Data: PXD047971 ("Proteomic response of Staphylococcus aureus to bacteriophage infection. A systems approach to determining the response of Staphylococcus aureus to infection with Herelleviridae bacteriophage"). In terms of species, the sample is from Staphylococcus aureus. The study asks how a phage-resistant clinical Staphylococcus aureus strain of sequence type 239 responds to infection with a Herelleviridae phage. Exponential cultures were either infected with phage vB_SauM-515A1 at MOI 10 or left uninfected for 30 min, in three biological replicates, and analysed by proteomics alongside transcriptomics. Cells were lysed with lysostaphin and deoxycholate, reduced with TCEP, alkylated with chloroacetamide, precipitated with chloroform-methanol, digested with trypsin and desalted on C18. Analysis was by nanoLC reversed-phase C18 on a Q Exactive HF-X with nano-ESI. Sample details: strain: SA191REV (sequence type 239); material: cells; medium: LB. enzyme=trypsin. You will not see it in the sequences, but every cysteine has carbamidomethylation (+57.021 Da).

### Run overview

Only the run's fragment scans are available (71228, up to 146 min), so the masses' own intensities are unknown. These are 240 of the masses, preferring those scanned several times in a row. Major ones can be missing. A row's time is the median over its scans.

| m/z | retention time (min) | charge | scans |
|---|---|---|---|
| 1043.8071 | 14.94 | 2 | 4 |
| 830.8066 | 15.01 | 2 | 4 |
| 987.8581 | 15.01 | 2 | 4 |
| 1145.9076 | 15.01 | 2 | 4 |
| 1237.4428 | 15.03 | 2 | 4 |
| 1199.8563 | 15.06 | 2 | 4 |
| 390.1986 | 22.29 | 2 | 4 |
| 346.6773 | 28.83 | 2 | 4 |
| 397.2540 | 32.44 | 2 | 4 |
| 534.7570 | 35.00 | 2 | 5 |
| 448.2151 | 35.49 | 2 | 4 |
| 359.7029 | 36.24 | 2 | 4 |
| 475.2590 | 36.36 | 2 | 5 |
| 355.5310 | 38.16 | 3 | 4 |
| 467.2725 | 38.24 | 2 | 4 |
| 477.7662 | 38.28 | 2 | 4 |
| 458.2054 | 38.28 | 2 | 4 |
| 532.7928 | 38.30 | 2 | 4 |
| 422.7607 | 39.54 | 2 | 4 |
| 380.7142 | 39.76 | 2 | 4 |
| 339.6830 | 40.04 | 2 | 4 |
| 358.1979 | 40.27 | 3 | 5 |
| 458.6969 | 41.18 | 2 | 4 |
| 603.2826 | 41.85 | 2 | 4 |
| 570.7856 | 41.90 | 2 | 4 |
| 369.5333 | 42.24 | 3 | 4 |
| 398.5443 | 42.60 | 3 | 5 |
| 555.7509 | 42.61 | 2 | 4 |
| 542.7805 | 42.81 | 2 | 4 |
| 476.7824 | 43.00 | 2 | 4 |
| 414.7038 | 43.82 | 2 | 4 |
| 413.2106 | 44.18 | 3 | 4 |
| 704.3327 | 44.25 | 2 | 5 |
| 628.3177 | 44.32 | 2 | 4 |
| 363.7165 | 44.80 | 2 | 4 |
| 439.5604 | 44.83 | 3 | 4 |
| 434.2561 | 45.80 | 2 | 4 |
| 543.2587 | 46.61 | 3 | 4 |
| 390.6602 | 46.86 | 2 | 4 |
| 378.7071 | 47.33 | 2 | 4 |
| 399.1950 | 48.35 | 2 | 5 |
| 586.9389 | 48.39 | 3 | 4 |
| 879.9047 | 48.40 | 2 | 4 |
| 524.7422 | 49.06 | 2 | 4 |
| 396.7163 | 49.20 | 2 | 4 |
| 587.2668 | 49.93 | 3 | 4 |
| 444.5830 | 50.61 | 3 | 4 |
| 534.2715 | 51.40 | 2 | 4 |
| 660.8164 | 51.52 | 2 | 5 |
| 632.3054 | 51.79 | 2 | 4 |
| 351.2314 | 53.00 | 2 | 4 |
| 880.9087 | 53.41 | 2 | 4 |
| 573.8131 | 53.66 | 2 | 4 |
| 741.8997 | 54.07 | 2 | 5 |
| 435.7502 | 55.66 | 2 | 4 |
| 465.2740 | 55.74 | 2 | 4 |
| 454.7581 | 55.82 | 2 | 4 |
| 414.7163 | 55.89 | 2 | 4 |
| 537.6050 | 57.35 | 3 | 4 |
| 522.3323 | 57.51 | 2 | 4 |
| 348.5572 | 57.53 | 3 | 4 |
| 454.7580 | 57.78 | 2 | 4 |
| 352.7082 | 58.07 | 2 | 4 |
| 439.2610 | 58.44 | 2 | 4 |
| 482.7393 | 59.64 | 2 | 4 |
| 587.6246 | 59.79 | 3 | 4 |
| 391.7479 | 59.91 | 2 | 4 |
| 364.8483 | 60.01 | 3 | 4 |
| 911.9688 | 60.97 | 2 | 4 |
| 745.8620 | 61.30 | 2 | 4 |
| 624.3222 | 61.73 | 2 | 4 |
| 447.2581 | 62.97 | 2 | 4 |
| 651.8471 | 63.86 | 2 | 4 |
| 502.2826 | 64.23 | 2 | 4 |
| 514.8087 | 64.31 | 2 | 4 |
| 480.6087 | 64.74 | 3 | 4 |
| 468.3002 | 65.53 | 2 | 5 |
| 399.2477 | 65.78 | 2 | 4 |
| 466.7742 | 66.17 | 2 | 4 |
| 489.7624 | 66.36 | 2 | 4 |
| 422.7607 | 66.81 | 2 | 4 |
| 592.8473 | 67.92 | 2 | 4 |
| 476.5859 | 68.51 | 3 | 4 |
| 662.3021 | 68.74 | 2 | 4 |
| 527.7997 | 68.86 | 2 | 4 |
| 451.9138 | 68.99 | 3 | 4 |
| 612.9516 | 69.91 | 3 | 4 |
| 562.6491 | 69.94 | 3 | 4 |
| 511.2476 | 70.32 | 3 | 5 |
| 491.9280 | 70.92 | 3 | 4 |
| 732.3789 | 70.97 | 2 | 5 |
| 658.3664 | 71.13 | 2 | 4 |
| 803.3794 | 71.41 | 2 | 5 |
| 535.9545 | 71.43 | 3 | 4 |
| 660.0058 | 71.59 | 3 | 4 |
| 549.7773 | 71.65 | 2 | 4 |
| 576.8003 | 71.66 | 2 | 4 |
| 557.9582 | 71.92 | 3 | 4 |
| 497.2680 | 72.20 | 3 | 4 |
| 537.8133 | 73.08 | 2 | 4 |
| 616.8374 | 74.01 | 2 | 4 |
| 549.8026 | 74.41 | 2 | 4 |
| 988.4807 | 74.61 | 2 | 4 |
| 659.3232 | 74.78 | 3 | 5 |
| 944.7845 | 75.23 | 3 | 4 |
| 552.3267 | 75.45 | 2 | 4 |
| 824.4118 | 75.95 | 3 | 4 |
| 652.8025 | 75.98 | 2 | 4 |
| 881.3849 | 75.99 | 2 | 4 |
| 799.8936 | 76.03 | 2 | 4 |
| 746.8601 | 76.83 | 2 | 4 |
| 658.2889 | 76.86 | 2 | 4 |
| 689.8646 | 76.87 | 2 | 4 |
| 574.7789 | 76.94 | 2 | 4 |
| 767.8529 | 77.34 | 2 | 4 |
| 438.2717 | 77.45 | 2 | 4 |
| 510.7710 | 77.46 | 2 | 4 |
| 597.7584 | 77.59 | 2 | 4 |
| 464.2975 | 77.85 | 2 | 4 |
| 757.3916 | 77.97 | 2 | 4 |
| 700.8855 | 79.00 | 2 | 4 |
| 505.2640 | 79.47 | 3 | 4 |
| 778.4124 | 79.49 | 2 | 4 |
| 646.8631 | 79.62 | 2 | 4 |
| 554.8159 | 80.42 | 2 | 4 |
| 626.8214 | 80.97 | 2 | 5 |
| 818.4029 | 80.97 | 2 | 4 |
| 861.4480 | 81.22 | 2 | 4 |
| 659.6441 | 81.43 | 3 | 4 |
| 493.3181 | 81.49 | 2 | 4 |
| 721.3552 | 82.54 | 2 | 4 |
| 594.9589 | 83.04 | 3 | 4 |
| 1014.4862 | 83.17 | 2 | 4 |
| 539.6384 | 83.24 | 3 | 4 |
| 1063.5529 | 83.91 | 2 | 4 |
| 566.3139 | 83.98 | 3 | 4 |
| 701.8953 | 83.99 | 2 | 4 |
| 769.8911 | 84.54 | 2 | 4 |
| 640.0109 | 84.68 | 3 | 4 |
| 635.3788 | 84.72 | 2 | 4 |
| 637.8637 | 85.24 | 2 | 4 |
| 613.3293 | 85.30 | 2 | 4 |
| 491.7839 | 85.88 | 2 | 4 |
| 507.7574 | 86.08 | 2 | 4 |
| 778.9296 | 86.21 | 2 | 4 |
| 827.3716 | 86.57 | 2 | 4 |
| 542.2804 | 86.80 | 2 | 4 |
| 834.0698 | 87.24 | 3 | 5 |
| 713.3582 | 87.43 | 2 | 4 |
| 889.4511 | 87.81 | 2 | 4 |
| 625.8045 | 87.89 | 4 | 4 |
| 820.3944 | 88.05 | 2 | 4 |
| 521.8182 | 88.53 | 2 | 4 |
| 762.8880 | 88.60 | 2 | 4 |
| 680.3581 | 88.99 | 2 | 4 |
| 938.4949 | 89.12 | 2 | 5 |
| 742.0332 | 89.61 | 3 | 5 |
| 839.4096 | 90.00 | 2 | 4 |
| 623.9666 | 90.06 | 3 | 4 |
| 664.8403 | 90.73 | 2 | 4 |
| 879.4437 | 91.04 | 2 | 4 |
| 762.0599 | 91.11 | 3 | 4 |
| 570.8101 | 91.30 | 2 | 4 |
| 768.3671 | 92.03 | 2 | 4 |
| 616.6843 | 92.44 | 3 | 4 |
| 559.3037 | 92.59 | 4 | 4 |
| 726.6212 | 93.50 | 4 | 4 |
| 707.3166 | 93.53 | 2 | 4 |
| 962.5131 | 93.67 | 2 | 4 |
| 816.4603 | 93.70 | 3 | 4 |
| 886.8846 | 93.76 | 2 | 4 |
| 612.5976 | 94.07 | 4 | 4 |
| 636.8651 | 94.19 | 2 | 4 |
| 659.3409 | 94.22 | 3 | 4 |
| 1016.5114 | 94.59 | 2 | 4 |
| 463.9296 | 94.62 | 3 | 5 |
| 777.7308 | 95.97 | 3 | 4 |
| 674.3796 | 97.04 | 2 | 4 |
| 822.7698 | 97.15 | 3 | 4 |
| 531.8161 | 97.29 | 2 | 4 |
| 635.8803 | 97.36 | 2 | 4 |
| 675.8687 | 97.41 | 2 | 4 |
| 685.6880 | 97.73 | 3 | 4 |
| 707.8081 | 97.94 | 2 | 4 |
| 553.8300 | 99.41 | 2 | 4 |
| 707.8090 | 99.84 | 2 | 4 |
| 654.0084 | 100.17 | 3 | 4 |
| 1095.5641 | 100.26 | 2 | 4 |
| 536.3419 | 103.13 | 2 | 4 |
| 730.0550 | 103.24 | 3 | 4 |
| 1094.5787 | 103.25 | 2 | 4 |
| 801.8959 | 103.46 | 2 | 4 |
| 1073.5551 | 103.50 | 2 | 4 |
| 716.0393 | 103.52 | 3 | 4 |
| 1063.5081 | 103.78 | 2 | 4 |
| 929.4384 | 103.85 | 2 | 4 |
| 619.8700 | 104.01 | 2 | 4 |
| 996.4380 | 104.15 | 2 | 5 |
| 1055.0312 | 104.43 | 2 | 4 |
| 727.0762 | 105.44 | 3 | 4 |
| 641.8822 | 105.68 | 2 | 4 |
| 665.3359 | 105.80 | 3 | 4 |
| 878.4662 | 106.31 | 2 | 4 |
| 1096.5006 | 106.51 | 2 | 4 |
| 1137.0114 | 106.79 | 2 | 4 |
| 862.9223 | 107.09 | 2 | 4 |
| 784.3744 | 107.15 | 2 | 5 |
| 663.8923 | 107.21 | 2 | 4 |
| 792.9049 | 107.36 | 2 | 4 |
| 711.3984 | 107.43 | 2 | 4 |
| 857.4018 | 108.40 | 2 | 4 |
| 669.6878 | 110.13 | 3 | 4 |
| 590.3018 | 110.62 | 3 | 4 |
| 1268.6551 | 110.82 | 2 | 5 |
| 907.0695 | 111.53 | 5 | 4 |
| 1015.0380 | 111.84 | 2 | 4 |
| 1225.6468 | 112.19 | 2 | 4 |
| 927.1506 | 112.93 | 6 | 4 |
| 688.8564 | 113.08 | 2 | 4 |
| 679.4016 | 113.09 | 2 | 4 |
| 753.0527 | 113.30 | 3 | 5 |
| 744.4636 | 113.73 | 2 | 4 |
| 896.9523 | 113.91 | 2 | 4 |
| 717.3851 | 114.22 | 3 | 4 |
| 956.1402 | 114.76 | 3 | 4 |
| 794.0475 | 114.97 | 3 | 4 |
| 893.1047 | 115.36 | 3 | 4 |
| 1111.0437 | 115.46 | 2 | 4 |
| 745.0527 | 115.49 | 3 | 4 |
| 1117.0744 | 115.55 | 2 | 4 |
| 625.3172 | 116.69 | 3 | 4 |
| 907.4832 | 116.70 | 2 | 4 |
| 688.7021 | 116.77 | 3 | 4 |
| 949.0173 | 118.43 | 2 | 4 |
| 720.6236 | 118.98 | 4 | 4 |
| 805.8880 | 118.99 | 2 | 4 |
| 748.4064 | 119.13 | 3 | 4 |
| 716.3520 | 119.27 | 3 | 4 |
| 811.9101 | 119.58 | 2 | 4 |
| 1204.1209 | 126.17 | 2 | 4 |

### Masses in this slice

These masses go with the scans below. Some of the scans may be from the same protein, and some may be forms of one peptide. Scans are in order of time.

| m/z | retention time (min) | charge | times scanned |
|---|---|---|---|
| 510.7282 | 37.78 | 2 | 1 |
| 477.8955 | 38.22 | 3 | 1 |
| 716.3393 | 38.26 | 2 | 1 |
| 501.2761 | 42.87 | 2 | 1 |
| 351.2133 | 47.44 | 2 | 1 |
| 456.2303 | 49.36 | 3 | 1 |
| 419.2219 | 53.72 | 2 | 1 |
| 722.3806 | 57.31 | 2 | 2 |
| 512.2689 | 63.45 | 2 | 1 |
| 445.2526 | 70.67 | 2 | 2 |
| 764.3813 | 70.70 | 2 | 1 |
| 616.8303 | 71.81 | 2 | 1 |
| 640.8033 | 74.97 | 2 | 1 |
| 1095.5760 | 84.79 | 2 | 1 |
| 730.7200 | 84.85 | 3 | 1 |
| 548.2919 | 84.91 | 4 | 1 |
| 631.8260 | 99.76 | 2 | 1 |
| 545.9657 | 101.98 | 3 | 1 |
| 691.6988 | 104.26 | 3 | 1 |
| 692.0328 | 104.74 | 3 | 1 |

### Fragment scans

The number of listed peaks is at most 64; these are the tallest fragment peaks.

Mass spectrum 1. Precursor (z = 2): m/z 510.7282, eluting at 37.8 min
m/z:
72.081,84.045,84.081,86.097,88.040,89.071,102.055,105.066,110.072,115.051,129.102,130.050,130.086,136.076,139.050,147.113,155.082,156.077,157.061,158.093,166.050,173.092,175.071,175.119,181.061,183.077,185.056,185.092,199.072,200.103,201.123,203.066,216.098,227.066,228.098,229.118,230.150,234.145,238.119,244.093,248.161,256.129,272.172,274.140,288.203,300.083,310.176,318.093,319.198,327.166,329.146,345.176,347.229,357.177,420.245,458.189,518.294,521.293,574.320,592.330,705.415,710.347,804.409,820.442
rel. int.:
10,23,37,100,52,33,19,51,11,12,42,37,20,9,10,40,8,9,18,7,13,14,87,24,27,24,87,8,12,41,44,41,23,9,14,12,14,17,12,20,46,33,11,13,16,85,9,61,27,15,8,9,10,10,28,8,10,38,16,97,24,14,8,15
Peak labels:
m/z 175.12: y1
m/z 288.20: y2
m/z 518.29: y4
m/z 158.09: y1-NH3
m/z 227.07: b2-H2O
m/z 102.06: a1
m/z 84.05: Imm-E-H2O
m/z 86.10: Imm-L/I
m/z 88.04: Imm-D
First choice: EDEETEIR
How sure: 0.90
Next best: none in contention

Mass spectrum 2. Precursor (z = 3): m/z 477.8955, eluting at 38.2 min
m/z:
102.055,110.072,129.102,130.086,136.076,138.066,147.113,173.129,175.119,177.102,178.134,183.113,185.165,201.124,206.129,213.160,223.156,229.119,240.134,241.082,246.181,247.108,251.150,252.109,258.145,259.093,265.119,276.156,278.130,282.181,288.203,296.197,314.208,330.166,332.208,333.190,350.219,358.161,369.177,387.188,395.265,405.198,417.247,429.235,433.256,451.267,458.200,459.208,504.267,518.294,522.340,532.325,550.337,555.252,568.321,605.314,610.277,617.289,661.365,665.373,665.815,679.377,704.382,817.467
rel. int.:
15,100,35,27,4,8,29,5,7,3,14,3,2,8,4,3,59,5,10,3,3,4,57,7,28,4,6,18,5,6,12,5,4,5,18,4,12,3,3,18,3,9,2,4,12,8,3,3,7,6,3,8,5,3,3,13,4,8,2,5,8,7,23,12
Relative to scan 1, this peptide measures about 411.22 Da heavier. Shared peaks include scan 1's y1, y2 and y4.
Peak labels:
m/z 175.12: y1
m/z 288.20: y2
m/z 417.25: y3
m/z 518.29: y4
m/z 617.29: y10²⁺
m/z 665.82: y11²⁺
m/z 102.06: Imm-E
First choice: TPGREDEETEIR
How sure: 0.90
Next best: none in contention
Probably co-isolated: HLVTVEEK (2+, m/z 477.77): y1 147.11, b2 251.15, y2 276.16, b3 350.22, y3 405.20, b4 451.27, y4 504.27, b5 550.34, y5 605.31, b6 679.38, y6 704.38, y7 817.47

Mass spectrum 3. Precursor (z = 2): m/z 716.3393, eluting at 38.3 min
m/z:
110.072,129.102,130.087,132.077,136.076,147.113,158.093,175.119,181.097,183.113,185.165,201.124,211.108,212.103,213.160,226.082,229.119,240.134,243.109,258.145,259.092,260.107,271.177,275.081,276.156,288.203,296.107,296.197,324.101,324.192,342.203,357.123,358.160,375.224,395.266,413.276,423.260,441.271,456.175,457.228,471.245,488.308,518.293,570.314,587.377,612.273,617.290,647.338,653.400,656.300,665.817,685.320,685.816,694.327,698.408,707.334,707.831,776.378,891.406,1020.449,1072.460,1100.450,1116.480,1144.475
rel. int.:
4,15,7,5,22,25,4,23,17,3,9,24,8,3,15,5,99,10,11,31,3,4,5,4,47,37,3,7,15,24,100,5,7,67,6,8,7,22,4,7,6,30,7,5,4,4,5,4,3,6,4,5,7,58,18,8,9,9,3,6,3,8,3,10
Same neutral mass as scan 2, in a different charge state and at about the same time. The peaks in common include that scan's y1, y2, y4, y10²⁺ and y11²⁺.
Peak labels:
m/z 175.12: y1
m/z 288.20: y2
m/z 518.29: y4
m/z 647.34: y5
m/z 776.38: y6
m/z 891.41: y7
m/z 1020.45: y8
m/z 617.29: y10²⁺
m/z 665.82: y11²⁺
m/z 656.30: b6
m/z 1144.48: b10
m/z 158.09: y1-NH3
m/z 271.18: y2-NH3
m/z 181.10: b2-H2O
m/z 1116.48: a10
m/z 707.33: parent-H2O²⁺
m/z 707.83: parent-NH3²⁺
First choice: TPGREDEETEIR
How sure: 0.99
Next best: none in contention

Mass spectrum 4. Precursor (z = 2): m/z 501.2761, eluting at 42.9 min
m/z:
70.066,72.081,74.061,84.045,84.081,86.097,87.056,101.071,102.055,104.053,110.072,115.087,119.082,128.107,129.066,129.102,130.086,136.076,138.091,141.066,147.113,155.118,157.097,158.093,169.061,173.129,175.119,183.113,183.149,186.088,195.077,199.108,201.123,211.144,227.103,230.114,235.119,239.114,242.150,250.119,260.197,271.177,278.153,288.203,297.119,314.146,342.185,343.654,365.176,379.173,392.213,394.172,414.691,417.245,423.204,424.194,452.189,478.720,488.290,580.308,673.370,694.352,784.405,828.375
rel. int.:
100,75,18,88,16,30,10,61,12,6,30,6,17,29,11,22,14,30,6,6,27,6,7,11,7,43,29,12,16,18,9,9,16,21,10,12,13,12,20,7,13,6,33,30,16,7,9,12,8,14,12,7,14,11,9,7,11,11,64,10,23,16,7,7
Peak labels:
m/z 147.11: y1
m/z 278.15: y2
m/z 488.29: y4
m/z 673.37: y6
m/z 201.12: b2
m/z 129.10: y1-H2O
m/z 130.09: y1-NH3
m/z 784.41: y7-NH3
m/z 183.11: b2-H2O
m/z 173.13: a2
m/z 314.15: int QGQ
m/z 342.19: int PLM
m/z 70.07: Imm-P
m/z 72.08: Imm-V
m/z 74.06: Imm-T
m/z 84.05: Imm-Q-NH3
m/z 84.08: Imm-K-NH3
m/z 86.10: Imm-L/I
m/z 101.07: Imm-Q
m/z 104.05: Imm-M
First choice: VTQGQPLMK
How sure: 0.99
Next best: none in contention

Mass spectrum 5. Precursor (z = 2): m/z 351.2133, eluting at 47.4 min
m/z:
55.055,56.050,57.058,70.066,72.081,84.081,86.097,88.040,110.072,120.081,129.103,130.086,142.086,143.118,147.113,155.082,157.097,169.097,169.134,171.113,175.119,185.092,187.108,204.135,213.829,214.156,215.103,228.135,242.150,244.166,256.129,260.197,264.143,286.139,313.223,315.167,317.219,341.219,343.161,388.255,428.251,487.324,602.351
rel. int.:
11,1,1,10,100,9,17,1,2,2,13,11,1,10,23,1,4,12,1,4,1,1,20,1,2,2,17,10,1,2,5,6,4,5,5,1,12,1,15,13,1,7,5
Peak labels:
m/z 147.11: y1
m/z 260.20: y2
m/z 317.22: y3
m/z 388.26: y4
m/z 487.32: y5
m/z 244.17: y5²⁺
m/z 602.35: y6
m/z 215.10: b2
m/z 129.10: y1-H2O
m/z 130.09: y1-NH3
m/z 187.11: a2
m/z 143.12: int VA-CO
m/z 171.11: int VA
m/z 228.14: int VAG
m/z 242.15: int AGI
m/z 286.14: int DVA
m/z 341.22: int VAGI
m/z 343.16: int DVAG
m/z 72.08: Imm-V
m/z 84.08: Imm-K-NH3
m/z 86.10: Imm-L/I
m/z 88.04: Imm-D
First choice: VDVAGIK
How sure: 0.99
Next best: none in contention

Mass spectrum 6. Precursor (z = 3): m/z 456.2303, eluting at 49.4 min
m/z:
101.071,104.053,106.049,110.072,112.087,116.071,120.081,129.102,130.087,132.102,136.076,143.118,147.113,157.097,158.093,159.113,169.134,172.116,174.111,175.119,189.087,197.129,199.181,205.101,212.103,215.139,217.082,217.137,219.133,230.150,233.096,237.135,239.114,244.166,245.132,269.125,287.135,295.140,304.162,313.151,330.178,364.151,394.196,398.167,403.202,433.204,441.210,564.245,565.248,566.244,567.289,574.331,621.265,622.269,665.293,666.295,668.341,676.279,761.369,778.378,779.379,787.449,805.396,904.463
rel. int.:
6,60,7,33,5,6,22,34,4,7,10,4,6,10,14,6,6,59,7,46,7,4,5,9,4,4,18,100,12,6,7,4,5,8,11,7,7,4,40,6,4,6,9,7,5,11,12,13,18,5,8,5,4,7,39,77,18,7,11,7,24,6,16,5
Peak labels:
m/z 175.12: y1
m/z 567.29: y4
m/z 668.34: y5
m/z 805.40: y6
m/z 403.20: y6²⁺
m/z 904.46: y7
m/z 158.09: y1-NH3
m/z 394.20: y6-H2O²⁺
m/z 159.11: a2
m/z 364.15: int SEF
m/z 101.07: Imm-Q
m/z 110.07: Imm-H
m/z 112.09: Imm-R-NH3
m/z 120.08: Imm-F
m/z 136.08: Imm-Y
First choice: VSEFVHTYTQR
How sure: 0.99
Next best: none in contention

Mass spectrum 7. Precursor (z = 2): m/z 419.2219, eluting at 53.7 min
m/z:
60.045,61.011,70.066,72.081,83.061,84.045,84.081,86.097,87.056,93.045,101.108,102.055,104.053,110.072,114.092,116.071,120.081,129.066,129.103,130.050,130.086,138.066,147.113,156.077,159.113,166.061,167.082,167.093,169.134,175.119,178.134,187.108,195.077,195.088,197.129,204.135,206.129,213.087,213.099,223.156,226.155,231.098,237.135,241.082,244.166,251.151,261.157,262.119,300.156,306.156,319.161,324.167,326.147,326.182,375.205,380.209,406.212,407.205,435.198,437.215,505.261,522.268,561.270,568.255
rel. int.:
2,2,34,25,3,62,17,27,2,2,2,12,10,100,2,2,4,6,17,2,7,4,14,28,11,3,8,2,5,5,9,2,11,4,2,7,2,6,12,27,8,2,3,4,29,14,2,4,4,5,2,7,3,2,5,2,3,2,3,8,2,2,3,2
Peak labels: -
First choice: unassigned

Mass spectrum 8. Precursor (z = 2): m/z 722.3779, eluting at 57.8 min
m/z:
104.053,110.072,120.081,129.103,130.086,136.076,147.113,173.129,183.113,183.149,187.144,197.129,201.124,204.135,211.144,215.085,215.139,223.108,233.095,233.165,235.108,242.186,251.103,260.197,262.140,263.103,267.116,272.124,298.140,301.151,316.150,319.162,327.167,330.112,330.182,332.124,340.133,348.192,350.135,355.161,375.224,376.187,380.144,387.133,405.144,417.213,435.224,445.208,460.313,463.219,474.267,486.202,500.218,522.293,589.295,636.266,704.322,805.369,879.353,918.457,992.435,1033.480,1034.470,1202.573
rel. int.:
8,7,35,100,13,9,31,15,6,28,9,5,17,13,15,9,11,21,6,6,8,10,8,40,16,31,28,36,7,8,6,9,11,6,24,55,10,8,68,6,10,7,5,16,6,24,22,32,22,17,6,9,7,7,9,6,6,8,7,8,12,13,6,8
Peak labels:
m/z 147.11: y1
m/z 204.14: y2
m/z 319.16: y3
m/z 636.27: y6
m/z 879.35: y8
m/z 992.44: y9
m/z 1202.57: y11
m/z 242.19: b2
m/z 129.10: y1-H2O
m/z 130.09: y1-NH3
m/z 301.15: y3-H2O
m/z 104.05: Imm-M
First choice: LKPILDQGMEN(+0.98)GK
How sure: 0.90
Next best: none in contention

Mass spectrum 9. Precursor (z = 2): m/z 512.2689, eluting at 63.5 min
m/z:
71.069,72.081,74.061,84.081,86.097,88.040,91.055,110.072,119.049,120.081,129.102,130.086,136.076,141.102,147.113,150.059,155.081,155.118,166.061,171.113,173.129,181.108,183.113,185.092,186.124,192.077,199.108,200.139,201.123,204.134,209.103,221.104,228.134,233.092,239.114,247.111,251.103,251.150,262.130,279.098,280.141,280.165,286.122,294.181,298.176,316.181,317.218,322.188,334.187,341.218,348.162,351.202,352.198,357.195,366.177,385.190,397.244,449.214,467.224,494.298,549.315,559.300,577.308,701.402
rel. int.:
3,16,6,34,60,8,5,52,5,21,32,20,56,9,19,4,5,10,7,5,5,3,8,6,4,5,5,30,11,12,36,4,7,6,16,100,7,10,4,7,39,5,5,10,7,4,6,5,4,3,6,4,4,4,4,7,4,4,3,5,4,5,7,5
Peak labels:
m/z 150.06: y1
m/z 247.11: y2
m/z 348.16: y3
m/z 209.10: b2
m/z 280.14: b3
m/z 577.31: b6
m/z 262.13: b3-H2O
m/z 559.30: b6-H2O
m/z 181.11: a2
m/z 549.32: a6
m/z 171.11: int TP-CO
m/z 173.13: int SI-CO
m/z 183.11: int SI-H2O
m/z 185.09: int PS
m/z 199.11: int TP
m/z 201.12: int SI
m/z 280.17: int PSI-H2O
m/z 298.18: int PSI
m/z 397.24: int PSIV
m/z 72.08: Imm-V
m/z 74.06: Imm-T
m/z 86.10: Imm-L/I
m/z 110.07: Imm-H
First choice: AHAPSIVTPM
How sure: 0.99
Next best: none in contention

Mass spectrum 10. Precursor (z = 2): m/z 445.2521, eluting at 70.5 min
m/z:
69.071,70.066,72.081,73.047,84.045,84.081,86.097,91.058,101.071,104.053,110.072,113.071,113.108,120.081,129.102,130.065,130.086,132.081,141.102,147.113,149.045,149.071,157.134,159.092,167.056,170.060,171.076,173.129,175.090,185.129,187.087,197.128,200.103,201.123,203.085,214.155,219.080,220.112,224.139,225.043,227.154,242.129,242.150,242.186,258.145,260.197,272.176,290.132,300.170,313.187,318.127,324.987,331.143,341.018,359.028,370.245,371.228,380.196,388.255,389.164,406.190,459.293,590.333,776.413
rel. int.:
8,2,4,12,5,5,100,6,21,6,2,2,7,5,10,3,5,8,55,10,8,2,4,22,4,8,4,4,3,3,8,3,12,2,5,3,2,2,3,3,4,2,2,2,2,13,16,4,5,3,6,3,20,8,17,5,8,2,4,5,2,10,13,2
Peak labels:
m/z 147.11: y1
m/z 260.20: y2
m/z 388.26: y3
m/z 459.29: y4
m/z 590.33: y5
m/z 776.41: y6
m/z 300.17: b2
m/z 129.10: y1-H2O
m/z 130.09: y1-NH3
m/z 242.19: y2-H2O
m/z 370.25: y3-H2O
m/z 371.23: y3-NH3
m/z 380.20: y6-NH3²⁺
m/z 272.18: a2
m/z 175.09: int MA-CO
m/z 200.10: int AQ
m/z 203.09: int MA
m/z 214.16: int QL-CO
m/z 242.15: int QL
m/z 290.13: int WM-CO
m/z 313.19: int AQL
m/z 318.13: int WM
m/z 331.14: int MAQ
m/z 389.16: int WMA
m/z 84.05: Imm-Q-NH3
m/z 84.08: Imm-K-NH3
m/z 86.10: Imm-L/I
m/z 101.07: Imm-Q
m/z 104.05: Imm-M
m/z 159.09: Imm-W
First choice: IWMAQLK
How sure: 0.99
Next best: none in contention

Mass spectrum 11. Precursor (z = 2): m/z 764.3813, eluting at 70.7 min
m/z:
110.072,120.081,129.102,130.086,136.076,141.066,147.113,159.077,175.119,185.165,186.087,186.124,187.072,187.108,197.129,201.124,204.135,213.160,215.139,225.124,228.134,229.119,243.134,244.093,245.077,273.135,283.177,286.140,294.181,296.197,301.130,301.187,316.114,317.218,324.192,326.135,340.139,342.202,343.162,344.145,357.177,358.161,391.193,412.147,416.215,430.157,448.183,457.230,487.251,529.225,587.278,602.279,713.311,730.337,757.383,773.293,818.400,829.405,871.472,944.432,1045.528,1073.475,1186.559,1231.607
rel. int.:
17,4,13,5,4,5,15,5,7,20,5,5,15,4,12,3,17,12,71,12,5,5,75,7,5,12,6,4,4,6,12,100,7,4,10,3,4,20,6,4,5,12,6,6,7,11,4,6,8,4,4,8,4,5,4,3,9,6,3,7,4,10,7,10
Peak labels:
m/z 147.11: y1
m/z 204.14: y2
m/z 301.19: y3
m/z 416.22: y4
m/z 487.25: y5
m/z 602.28: y6
m/z 730.34: y7
m/z 829.41: y8
m/z 944.43: y9
m/z 1073.48: y10
m/z 1186.56: y11
m/z 243.13: b2
m/z 342.20: b3
m/z 129.10: y1-H2O
m/z 130.09: y1-NH3
m/z 186.12: y2-H2O
m/z 187.11: y2-NH3
m/z 283.18: y3-H2O
m/z 713.31: y7-NH3
m/z 225.12: b2-H2O
m/z 324.19: b3-H2O
m/z 215.14: a2
m/z 159.08: int DA-CO
m/z 185.17: int LV-CO
m/z 187.07: int DA
m/z 213.16: int LV
m/z 228.13: int VQ
m/z 244.09: int QD
m/z 245.08: int ED
m/z 326.14: int EDV-H2O
m/z 343.16: int DVQ
m/z 344.15: int EDV
m/z 358.16: int IED
m/z 430.16: int QDAD
m/z 457.23: int VIED
First choice: ELVIEDVQDADPGK
How sure: 0.99
Next best: none in contention

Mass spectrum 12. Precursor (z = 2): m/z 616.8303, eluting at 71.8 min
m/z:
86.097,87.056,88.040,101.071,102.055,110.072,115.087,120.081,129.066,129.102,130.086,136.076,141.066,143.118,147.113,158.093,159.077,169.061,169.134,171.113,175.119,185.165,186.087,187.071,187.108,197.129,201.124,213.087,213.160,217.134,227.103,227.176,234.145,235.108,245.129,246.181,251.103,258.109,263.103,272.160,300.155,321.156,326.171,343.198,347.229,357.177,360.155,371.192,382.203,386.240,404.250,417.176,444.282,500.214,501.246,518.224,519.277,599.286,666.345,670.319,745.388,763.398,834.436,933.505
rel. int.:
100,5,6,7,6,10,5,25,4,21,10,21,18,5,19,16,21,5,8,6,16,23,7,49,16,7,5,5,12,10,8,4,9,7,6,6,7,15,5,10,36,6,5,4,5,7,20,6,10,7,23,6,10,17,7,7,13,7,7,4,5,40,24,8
Peak labels:
m/z 147.11: y1
m/z 246.18: y2
m/z 347.23: y3
m/z 404.25: y4
m/z 519.28: y5
m/z 666.35: y6
m/z 763.40: y7
m/z 382.20: y7²⁺
m/z 834.44: y8
m/z 933.51: y9
m/z 187.07: b2
m/z 300.16: b3
m/z 129.10: y1-H2O
m/z 130.09: y1-NH3
m/z 386.24: y4-H2O
m/z 745.39: y7-H2O
m/z 169.06: b2-H2O
m/z 159.08: a2
m/z 272.16: a3
m/z 143.12: int VA-CO
m/z 171.11: int VA
m/z 185.17: int IV-CO
m/z 201.12: int TV
m/z 213.16: int IV
m/z 217.13: int PF-CO
m/z 235.11: int FD-CO
m/z 245.13: int PF
m/z 263.10: int FD
m/z 360.16: int PFD
m/z 417.18: int PFDG
m/z 518.22: int PFDGT
m/z 86.10: Imm-L/I
m/z 88.04: Imm-D
m/z 102.06: Imm-E
m/z 120.08: Imm-F
First choice: GEIVAPFDGTVK
How sure: 0.99
Next best: none in contention

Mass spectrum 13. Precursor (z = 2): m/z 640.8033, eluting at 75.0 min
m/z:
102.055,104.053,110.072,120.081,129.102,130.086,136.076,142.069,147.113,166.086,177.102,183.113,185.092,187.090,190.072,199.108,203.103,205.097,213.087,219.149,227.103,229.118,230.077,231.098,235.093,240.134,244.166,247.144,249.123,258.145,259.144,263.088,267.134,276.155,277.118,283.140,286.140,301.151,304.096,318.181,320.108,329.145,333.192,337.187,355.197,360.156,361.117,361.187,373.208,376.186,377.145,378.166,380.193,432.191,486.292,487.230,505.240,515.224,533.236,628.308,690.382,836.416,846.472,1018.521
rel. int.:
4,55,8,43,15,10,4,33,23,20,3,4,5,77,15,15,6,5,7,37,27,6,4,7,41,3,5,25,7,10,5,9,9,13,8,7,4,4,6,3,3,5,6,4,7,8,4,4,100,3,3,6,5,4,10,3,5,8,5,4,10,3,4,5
Peak labels:
m/z 147.11: y1
m/z 276.16: y2
m/z 373.21: y3
m/z 486.29: y4
m/z 690.38: y6
m/z 846.47: y8
m/z 1018.52: y10
m/z 263.09: b2
m/z 320.11: b3
m/z 129.10: y1-H2O
m/z 130.09: y1-NH3
m/z 258.15: y2-H2O
m/z 355.20: y3-H2O
m/z 235.09: a2
m/z 177.10: int GF-CO
m/z 199.11: int PE-CO
m/z 205.10: int GF
m/z 227.10: int PE
m/z 230.08: int GDG
m/z 304.10: int MGD
m/z 318.18: int GFI
m/z 329.15: int GDGV
m/z 361.12: int MGDG
m/z 361.19: int GVGF
m/z 102.06: Imm-E
m/z 104.05: Imm-M
m/z 120.08: Imm-F
First choice: MMGDGVGFIPEK
How sure: 0.99
Next best: none in contention

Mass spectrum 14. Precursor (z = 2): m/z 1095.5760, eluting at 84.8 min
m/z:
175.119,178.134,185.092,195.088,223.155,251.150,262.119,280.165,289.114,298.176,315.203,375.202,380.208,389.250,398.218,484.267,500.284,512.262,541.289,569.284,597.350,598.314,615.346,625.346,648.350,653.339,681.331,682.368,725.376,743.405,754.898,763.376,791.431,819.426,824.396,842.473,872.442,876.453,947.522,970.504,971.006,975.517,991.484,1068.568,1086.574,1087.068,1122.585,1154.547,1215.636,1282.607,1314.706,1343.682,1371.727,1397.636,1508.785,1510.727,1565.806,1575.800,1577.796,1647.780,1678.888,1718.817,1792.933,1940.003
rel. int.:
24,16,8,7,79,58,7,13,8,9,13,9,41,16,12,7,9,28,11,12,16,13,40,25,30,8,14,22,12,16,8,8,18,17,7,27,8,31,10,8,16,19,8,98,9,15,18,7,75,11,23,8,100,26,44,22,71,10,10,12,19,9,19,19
Peak labels:
m/z 175.12: y1
m/z 389.25: y3
m/z 615.35: y5
m/z 743.41: y6
m/z 842.47: y7
m/z 1068.57: y9
m/z 1215.64: y10
m/z 1314.71: y11
m/z 1371.73: y12
m/z 1508.79: y13
m/z 754.90: y13²⁺
m/z 1565.81: y14
m/z 1678.89: y15
m/z 1792.93: y16
m/z 1940.00: y17
m/z 970.50: y17²⁺
m/z 251.15: b2
m/z 398.22: b3
m/z 512.26: b4
m/z 625.35: b5
m/z 682.37: b6
m/z 819.43: b7
m/z 876.45: b8
m/z 975.52: b9
m/z 1122.59: b10
m/z 1575.80: b14
m/z 500.28: y4-H2O
m/z 598.31: y5-NH3
m/z 380.21: b3-H2O
m/z 223.16: a2
m/z 484.27: a4
m/z 597.35: a5
m/z 791.43: a7
m/z 947.52: a9
m/z 1086.57: parent-H2O²⁺
m/z 1087.07: parent-NH3²⁺
m/z 195.09: int GH
m/z 262.12: int FN
m/z 375.20: int IFN
m/z 971.01: y17²⁺+i
First choice: HIFNLGHGVFPEVQPETLR
How sure: 0.99
Next best: none in contention

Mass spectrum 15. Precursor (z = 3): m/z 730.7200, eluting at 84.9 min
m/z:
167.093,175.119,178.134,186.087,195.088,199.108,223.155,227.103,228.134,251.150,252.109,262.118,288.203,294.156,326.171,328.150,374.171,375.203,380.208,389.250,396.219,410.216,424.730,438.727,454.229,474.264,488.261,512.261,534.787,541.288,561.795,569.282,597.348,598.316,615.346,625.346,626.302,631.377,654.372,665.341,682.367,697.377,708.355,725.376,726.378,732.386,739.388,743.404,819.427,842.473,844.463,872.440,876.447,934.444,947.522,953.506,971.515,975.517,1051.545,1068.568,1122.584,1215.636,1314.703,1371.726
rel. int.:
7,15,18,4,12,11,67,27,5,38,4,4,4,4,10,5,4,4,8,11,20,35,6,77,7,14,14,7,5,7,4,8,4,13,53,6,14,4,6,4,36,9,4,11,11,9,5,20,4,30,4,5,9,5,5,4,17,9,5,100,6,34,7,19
The same neutral mass as scan 14, in a different charge state and at about the same time. Recurring here: that scan's y3, y5, y6, y7, y9, y10, y11 and y12.
Peak labels:
m/z 175.12: y1
m/z 288.20: y2
m/z 389.25: y3
m/z 615.35: y5
m/z 743.40: y6
m/z 842.47: y7
m/z 971.52: y8
m/z 1068.57: y9
m/z 534.79: y9²⁺
m/z 1215.64: y10
m/z 1314.70: y11
m/z 1371.73: y12
m/z 251.15: b2
m/z 512.26: b4
m/z 625.35: b5
m/z 682.37: b6
m/z 819.43: b7
m/z 410.22: b7²⁺
m/z 876.45: b8
m/z 438.73: b8²⁺
m/z 975.52: b9
m/z 488.26: b9²⁺
m/z 1122.58: b10
m/z 561.80: b10²⁺
m/z 598.32: y5-NH3
m/z 726.38: y6-NH3
m/z 953.51: y8-H2O
m/z 1051.55: y9-NH3
m/z 380.21: b3-H2O
m/z 665.34: b6-NH3
m/z 223.16: a2
m/z 597.35: a5
m/z 654.37: a6
m/z 947.52: a9
m/z 167.09: int GH-CO
m/z 195.09: int GH
m/z 199.11: int PE-CO
m/z 227.10: int PE
m/z 228.13: int NL
m/z 252.11: int GHG
m/z 262.12: int FN
m/z 294.16: int HGV
m/z 326.17: int PEV
m/z 328.15: int PET
m/z 374.17: int FPE
m/z 375.20: int IFN
m/z 454.23: int PEVQ
First choice: HIFNLGHGVFPEVQPETLR
How sure: 0.99
Next best: none in contention

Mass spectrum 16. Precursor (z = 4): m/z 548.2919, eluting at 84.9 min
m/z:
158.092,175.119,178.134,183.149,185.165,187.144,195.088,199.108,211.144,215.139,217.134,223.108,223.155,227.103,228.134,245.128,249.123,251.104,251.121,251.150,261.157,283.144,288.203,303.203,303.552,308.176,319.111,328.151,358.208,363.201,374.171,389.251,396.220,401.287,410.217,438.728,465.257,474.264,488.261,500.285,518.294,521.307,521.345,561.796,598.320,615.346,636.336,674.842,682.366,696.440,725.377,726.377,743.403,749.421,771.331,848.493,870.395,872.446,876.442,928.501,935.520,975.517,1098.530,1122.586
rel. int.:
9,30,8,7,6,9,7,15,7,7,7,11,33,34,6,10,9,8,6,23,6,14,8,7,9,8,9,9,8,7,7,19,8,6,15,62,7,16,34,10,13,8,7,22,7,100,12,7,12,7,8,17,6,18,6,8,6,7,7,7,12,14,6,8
Same neutral mass as scan 15, at another charge and at about the same time. The peaks in common include that scan's b9²⁺, b10, b10²⁺, y1, y2, y3, y5 and y6.
Peak labels:
m/z 175.12: y1
m/z 288.20: y2
m/z 389.25: y3
m/z 518.29: y4
m/z 615.35: y5
m/z 308.18: y5²⁺
m/z 743.40: y6
m/z 598.32: y16³⁺
m/z 251.15: b2
m/z 682.37: b6
m/z 410.22: b7²⁺
m/z 876.44: b8
m/z 438.73: b8²⁺
m/z 975.52: b9
m/z 488.26: b9²⁺
m/z 1122.59: b10
m/z 561.80: b10²⁺
m/z 674.84: b12²⁺
m/z 158.09: y1-NH3
m/z 500.29: y4-H2O
m/z 726.38: y6-NH3
m/z 363.20: y6-H2O²⁺
m/z 223.16: a2
m/z 187.14: int TL-CO
m/z 195.09: int GH
m/z 199.11: int PE-CO
m/z 215.14: int TL
m/z 217.13: int FP-CO
m/z 227.10: int PE
m/z 228.13: int NL
m/z 245.13: int FP
m/z 261.16: int IF
m/z 328.15: int PET
m/z 374.17: int FPE
First choice: HIFNLGHGVFPEVQPETLR
How sure: 0.99
Next best: none in contention

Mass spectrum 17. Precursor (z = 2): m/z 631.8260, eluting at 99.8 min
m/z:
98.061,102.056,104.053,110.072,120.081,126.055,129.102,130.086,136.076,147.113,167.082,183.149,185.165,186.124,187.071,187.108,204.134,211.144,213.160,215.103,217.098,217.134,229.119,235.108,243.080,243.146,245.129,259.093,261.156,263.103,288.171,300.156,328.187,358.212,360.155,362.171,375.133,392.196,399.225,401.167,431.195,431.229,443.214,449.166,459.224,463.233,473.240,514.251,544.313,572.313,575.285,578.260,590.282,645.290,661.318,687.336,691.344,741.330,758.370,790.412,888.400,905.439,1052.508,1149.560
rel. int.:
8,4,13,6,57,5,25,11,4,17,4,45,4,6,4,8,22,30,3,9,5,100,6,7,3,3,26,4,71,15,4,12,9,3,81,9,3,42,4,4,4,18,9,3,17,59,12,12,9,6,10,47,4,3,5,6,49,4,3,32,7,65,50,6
Peak labels:
m/z 147.11: y1
m/z 204.13: y2
m/z 261.16: y3
m/z 392.20: y4
m/z 463.23: y5
m/z 578.26: y6
m/z 691.34: y7
m/z 790.41: y8
m/z 905.44: y9
m/z 1052.51: y10
m/z 1149.56: y11
m/z 575.29: y11²⁺
m/z 211.14: b2
m/z 358.21: b3
m/z 473.24: b4
m/z 572.31: b5
m/z 129.10: y1-H2O
m/z 130.09: y1-NH3
m/z 186.12: y2-H2O
m/z 187.11: y2-NH3
m/z 243.15: y3-H2O
m/z 183.15: a2
m/z 544.31: a5
m/z 185.17: int VL-CO
m/z 187.07: int DA
m/z 213.16: int VL
m/z 215.10: int DV
m/z 217.13: int PF-CO
m/z 229.12: int LD
m/z 235.11: int FD-CO
m/z 245.13: int PF
m/z 263.10: int FD
m/z 300.16: int LDA
m/z 328.19: int DVL
m/z 360.16: int PFD
m/z 362.17: int FDV
m/z 375.13: int DAMG
m/z 399.23: int VLDA
m/z 431.20: int LDAM
m/z 443.21: int DVLD
m/z 459.22: int PFDV
m/z 687.34: int PFDVLD
m/z 104.05: Imm-M
m/z 120.08: Imm-F
First choice: LPFDVLDAMGGK
How sure: 0.99
Next best: none in contention

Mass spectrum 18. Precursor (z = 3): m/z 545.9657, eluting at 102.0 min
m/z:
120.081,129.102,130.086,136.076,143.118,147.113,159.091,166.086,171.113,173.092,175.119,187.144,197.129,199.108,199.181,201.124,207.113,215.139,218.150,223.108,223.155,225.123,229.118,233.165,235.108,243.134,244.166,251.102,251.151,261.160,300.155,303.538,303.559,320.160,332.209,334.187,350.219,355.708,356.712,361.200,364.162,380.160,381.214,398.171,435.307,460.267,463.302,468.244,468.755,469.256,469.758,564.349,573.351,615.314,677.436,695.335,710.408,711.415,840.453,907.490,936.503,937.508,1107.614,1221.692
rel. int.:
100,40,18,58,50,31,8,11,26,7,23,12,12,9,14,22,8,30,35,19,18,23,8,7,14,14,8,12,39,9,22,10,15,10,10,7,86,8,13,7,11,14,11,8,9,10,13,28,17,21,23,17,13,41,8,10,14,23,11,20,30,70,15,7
Peak labels:
m/z 147.11: y1
m/z 218.15: y2
m/z 381.21: y3
m/z 468.24: y4
m/z 615.31: y5
m/z 350.22: b3
m/z 463.30: b4
m/z 564.35: b5
m/z 677.44: b6
m/z 907.49: b8
m/z 129.10: y1-H2O
m/z 130.09: y1-NH3
m/z 201.12: y2-NH3
m/z 332.21: b3-H2O
m/z 435.31: a4
m/z 380.16: int FSY-H2O
m/z 398.17: int FSY
m/z 120.08: Imm-F
m/z 136.08: Imm-Y
First choice: VLHITIDDIFSYAK isolated at M+1
How sure: 0.99
Next best: none in contention

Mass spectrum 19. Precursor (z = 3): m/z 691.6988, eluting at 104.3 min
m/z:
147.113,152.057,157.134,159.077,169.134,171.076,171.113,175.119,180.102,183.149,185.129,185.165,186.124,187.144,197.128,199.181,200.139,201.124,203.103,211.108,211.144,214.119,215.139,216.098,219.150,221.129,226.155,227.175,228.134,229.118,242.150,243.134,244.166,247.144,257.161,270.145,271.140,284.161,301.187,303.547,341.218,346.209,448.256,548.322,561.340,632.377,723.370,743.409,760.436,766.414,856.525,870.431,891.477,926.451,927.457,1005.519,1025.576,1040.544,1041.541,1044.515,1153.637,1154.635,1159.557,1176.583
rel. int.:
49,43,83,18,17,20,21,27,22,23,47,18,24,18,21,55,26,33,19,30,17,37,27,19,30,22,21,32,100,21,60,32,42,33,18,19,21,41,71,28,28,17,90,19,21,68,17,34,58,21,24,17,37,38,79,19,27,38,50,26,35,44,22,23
Peak labels:
m/z 147.11: y1
m/z 244.17: y2
m/z 301.19: y3
m/z 448.26: y4
m/z 561.34: y5
m/z 632.38: y6
m/z 760.44: y7
m/z 891.48: y8
m/z 1005.52: y9
m/z 1176.58: y11
m/z 185.13: b2
m/z 242.15: b3
m/z 226.16: y2-H2O
m/z 284.16: y3-NH3
m/z 743.41: y7-NH3
m/z 1159.56: y11-NH3
m/z 157.13: a2
m/z 216.10: int GAS
m/z 271.14: int VGN
First choice: ALGASGVLEVGNNMQAIFGPK
How sure: 0.99
Next best: none in contention

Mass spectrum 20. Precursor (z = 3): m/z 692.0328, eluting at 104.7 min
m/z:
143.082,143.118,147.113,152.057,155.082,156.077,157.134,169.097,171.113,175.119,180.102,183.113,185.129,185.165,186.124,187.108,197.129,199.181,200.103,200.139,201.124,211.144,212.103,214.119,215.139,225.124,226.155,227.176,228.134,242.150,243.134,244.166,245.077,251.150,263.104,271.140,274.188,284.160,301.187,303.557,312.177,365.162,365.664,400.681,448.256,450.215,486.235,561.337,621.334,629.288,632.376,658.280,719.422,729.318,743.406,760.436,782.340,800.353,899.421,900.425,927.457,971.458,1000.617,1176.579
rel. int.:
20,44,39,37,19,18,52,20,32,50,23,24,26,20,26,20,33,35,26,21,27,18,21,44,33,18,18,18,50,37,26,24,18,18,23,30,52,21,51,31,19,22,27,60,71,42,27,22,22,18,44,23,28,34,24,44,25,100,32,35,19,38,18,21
Peak labels:
m/z 147.11: y1
m/z 244.17: y2
m/z 301.19: y3
m/z 448.26: y4
m/z 561.34: y5
m/z 632.38: y6
m/z 760.44: y7
m/z 1176.58: y11
m/z 185.13: b2
m/z 242.15: b3
m/z 226.16: y2-H2O
m/z 284.16: y3-NH3
m/z 743.41: y7-NH3
m/z 157.13: a2
m/z 271.14: int VGN
First choice: ALGASGVLEVGNNMQAIFGPK isolated at M+1
How sure: 0.99
Next best: none in contention

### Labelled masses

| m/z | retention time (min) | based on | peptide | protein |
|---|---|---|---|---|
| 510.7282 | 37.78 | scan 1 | EDEETEIR | glcB |
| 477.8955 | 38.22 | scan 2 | TPGREDEETEIR | glcB |
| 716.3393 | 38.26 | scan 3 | TPGREDEETEIR | glcB |
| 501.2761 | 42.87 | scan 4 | VTQGQPLMK | a variant or close relative of glcB |
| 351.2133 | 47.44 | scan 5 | VDVAGIK | glcB |
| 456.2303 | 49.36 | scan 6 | VSEFVHTYTQR | hemE |
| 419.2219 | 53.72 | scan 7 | unassigned | - |
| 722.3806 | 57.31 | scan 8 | LKPILDQGMEN(+0.98)GK | hemE |
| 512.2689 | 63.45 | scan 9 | AHAPSIVTPM | glcB |
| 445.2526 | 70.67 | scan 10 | IWMAQLK | glcB |
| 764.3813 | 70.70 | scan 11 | ELVIEDVQDADPGK | glcB |
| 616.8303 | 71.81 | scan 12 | GEIVAPFDGTVK | glcB |
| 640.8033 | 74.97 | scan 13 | MMGDGVGFIPEK | a variant or close relative of glcB |
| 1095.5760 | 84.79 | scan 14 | HIFNLGHGVFPEVQPETLR | hemE |
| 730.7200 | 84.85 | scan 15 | HIFNLGHGVFPEVQPETLR | hemE |
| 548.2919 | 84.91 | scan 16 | HIFNLGHGVFPEVQPETLR | hemE |
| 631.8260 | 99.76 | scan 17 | LPFDVLDAMGGK | glcB |
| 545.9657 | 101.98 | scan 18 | VLHITIDDIFSYAK isolated at M+1 | glcB |
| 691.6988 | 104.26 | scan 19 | ALGASGVLEVGNNMQAIFGPK | glcB |
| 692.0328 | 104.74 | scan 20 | ALGASGVLEVGNNMQAIFGPK isolated at M+1 | glcB |

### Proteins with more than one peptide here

- Scans 1, 2, 3, 4, 5, 9, 10, 11, 12, 13, 17, 18, 19 and 20: 12 peptides of PTS system glucoside-specific EIICBA component (glcB, Q99R97) or of its close relatives.
- Scans 6, 8, 14, 15 and 16: 3 peptides of Uroporphyrinogen decarboxylase (hemE, P67419). These scans cover residues 302-333 and 335-345 of its 345 residues.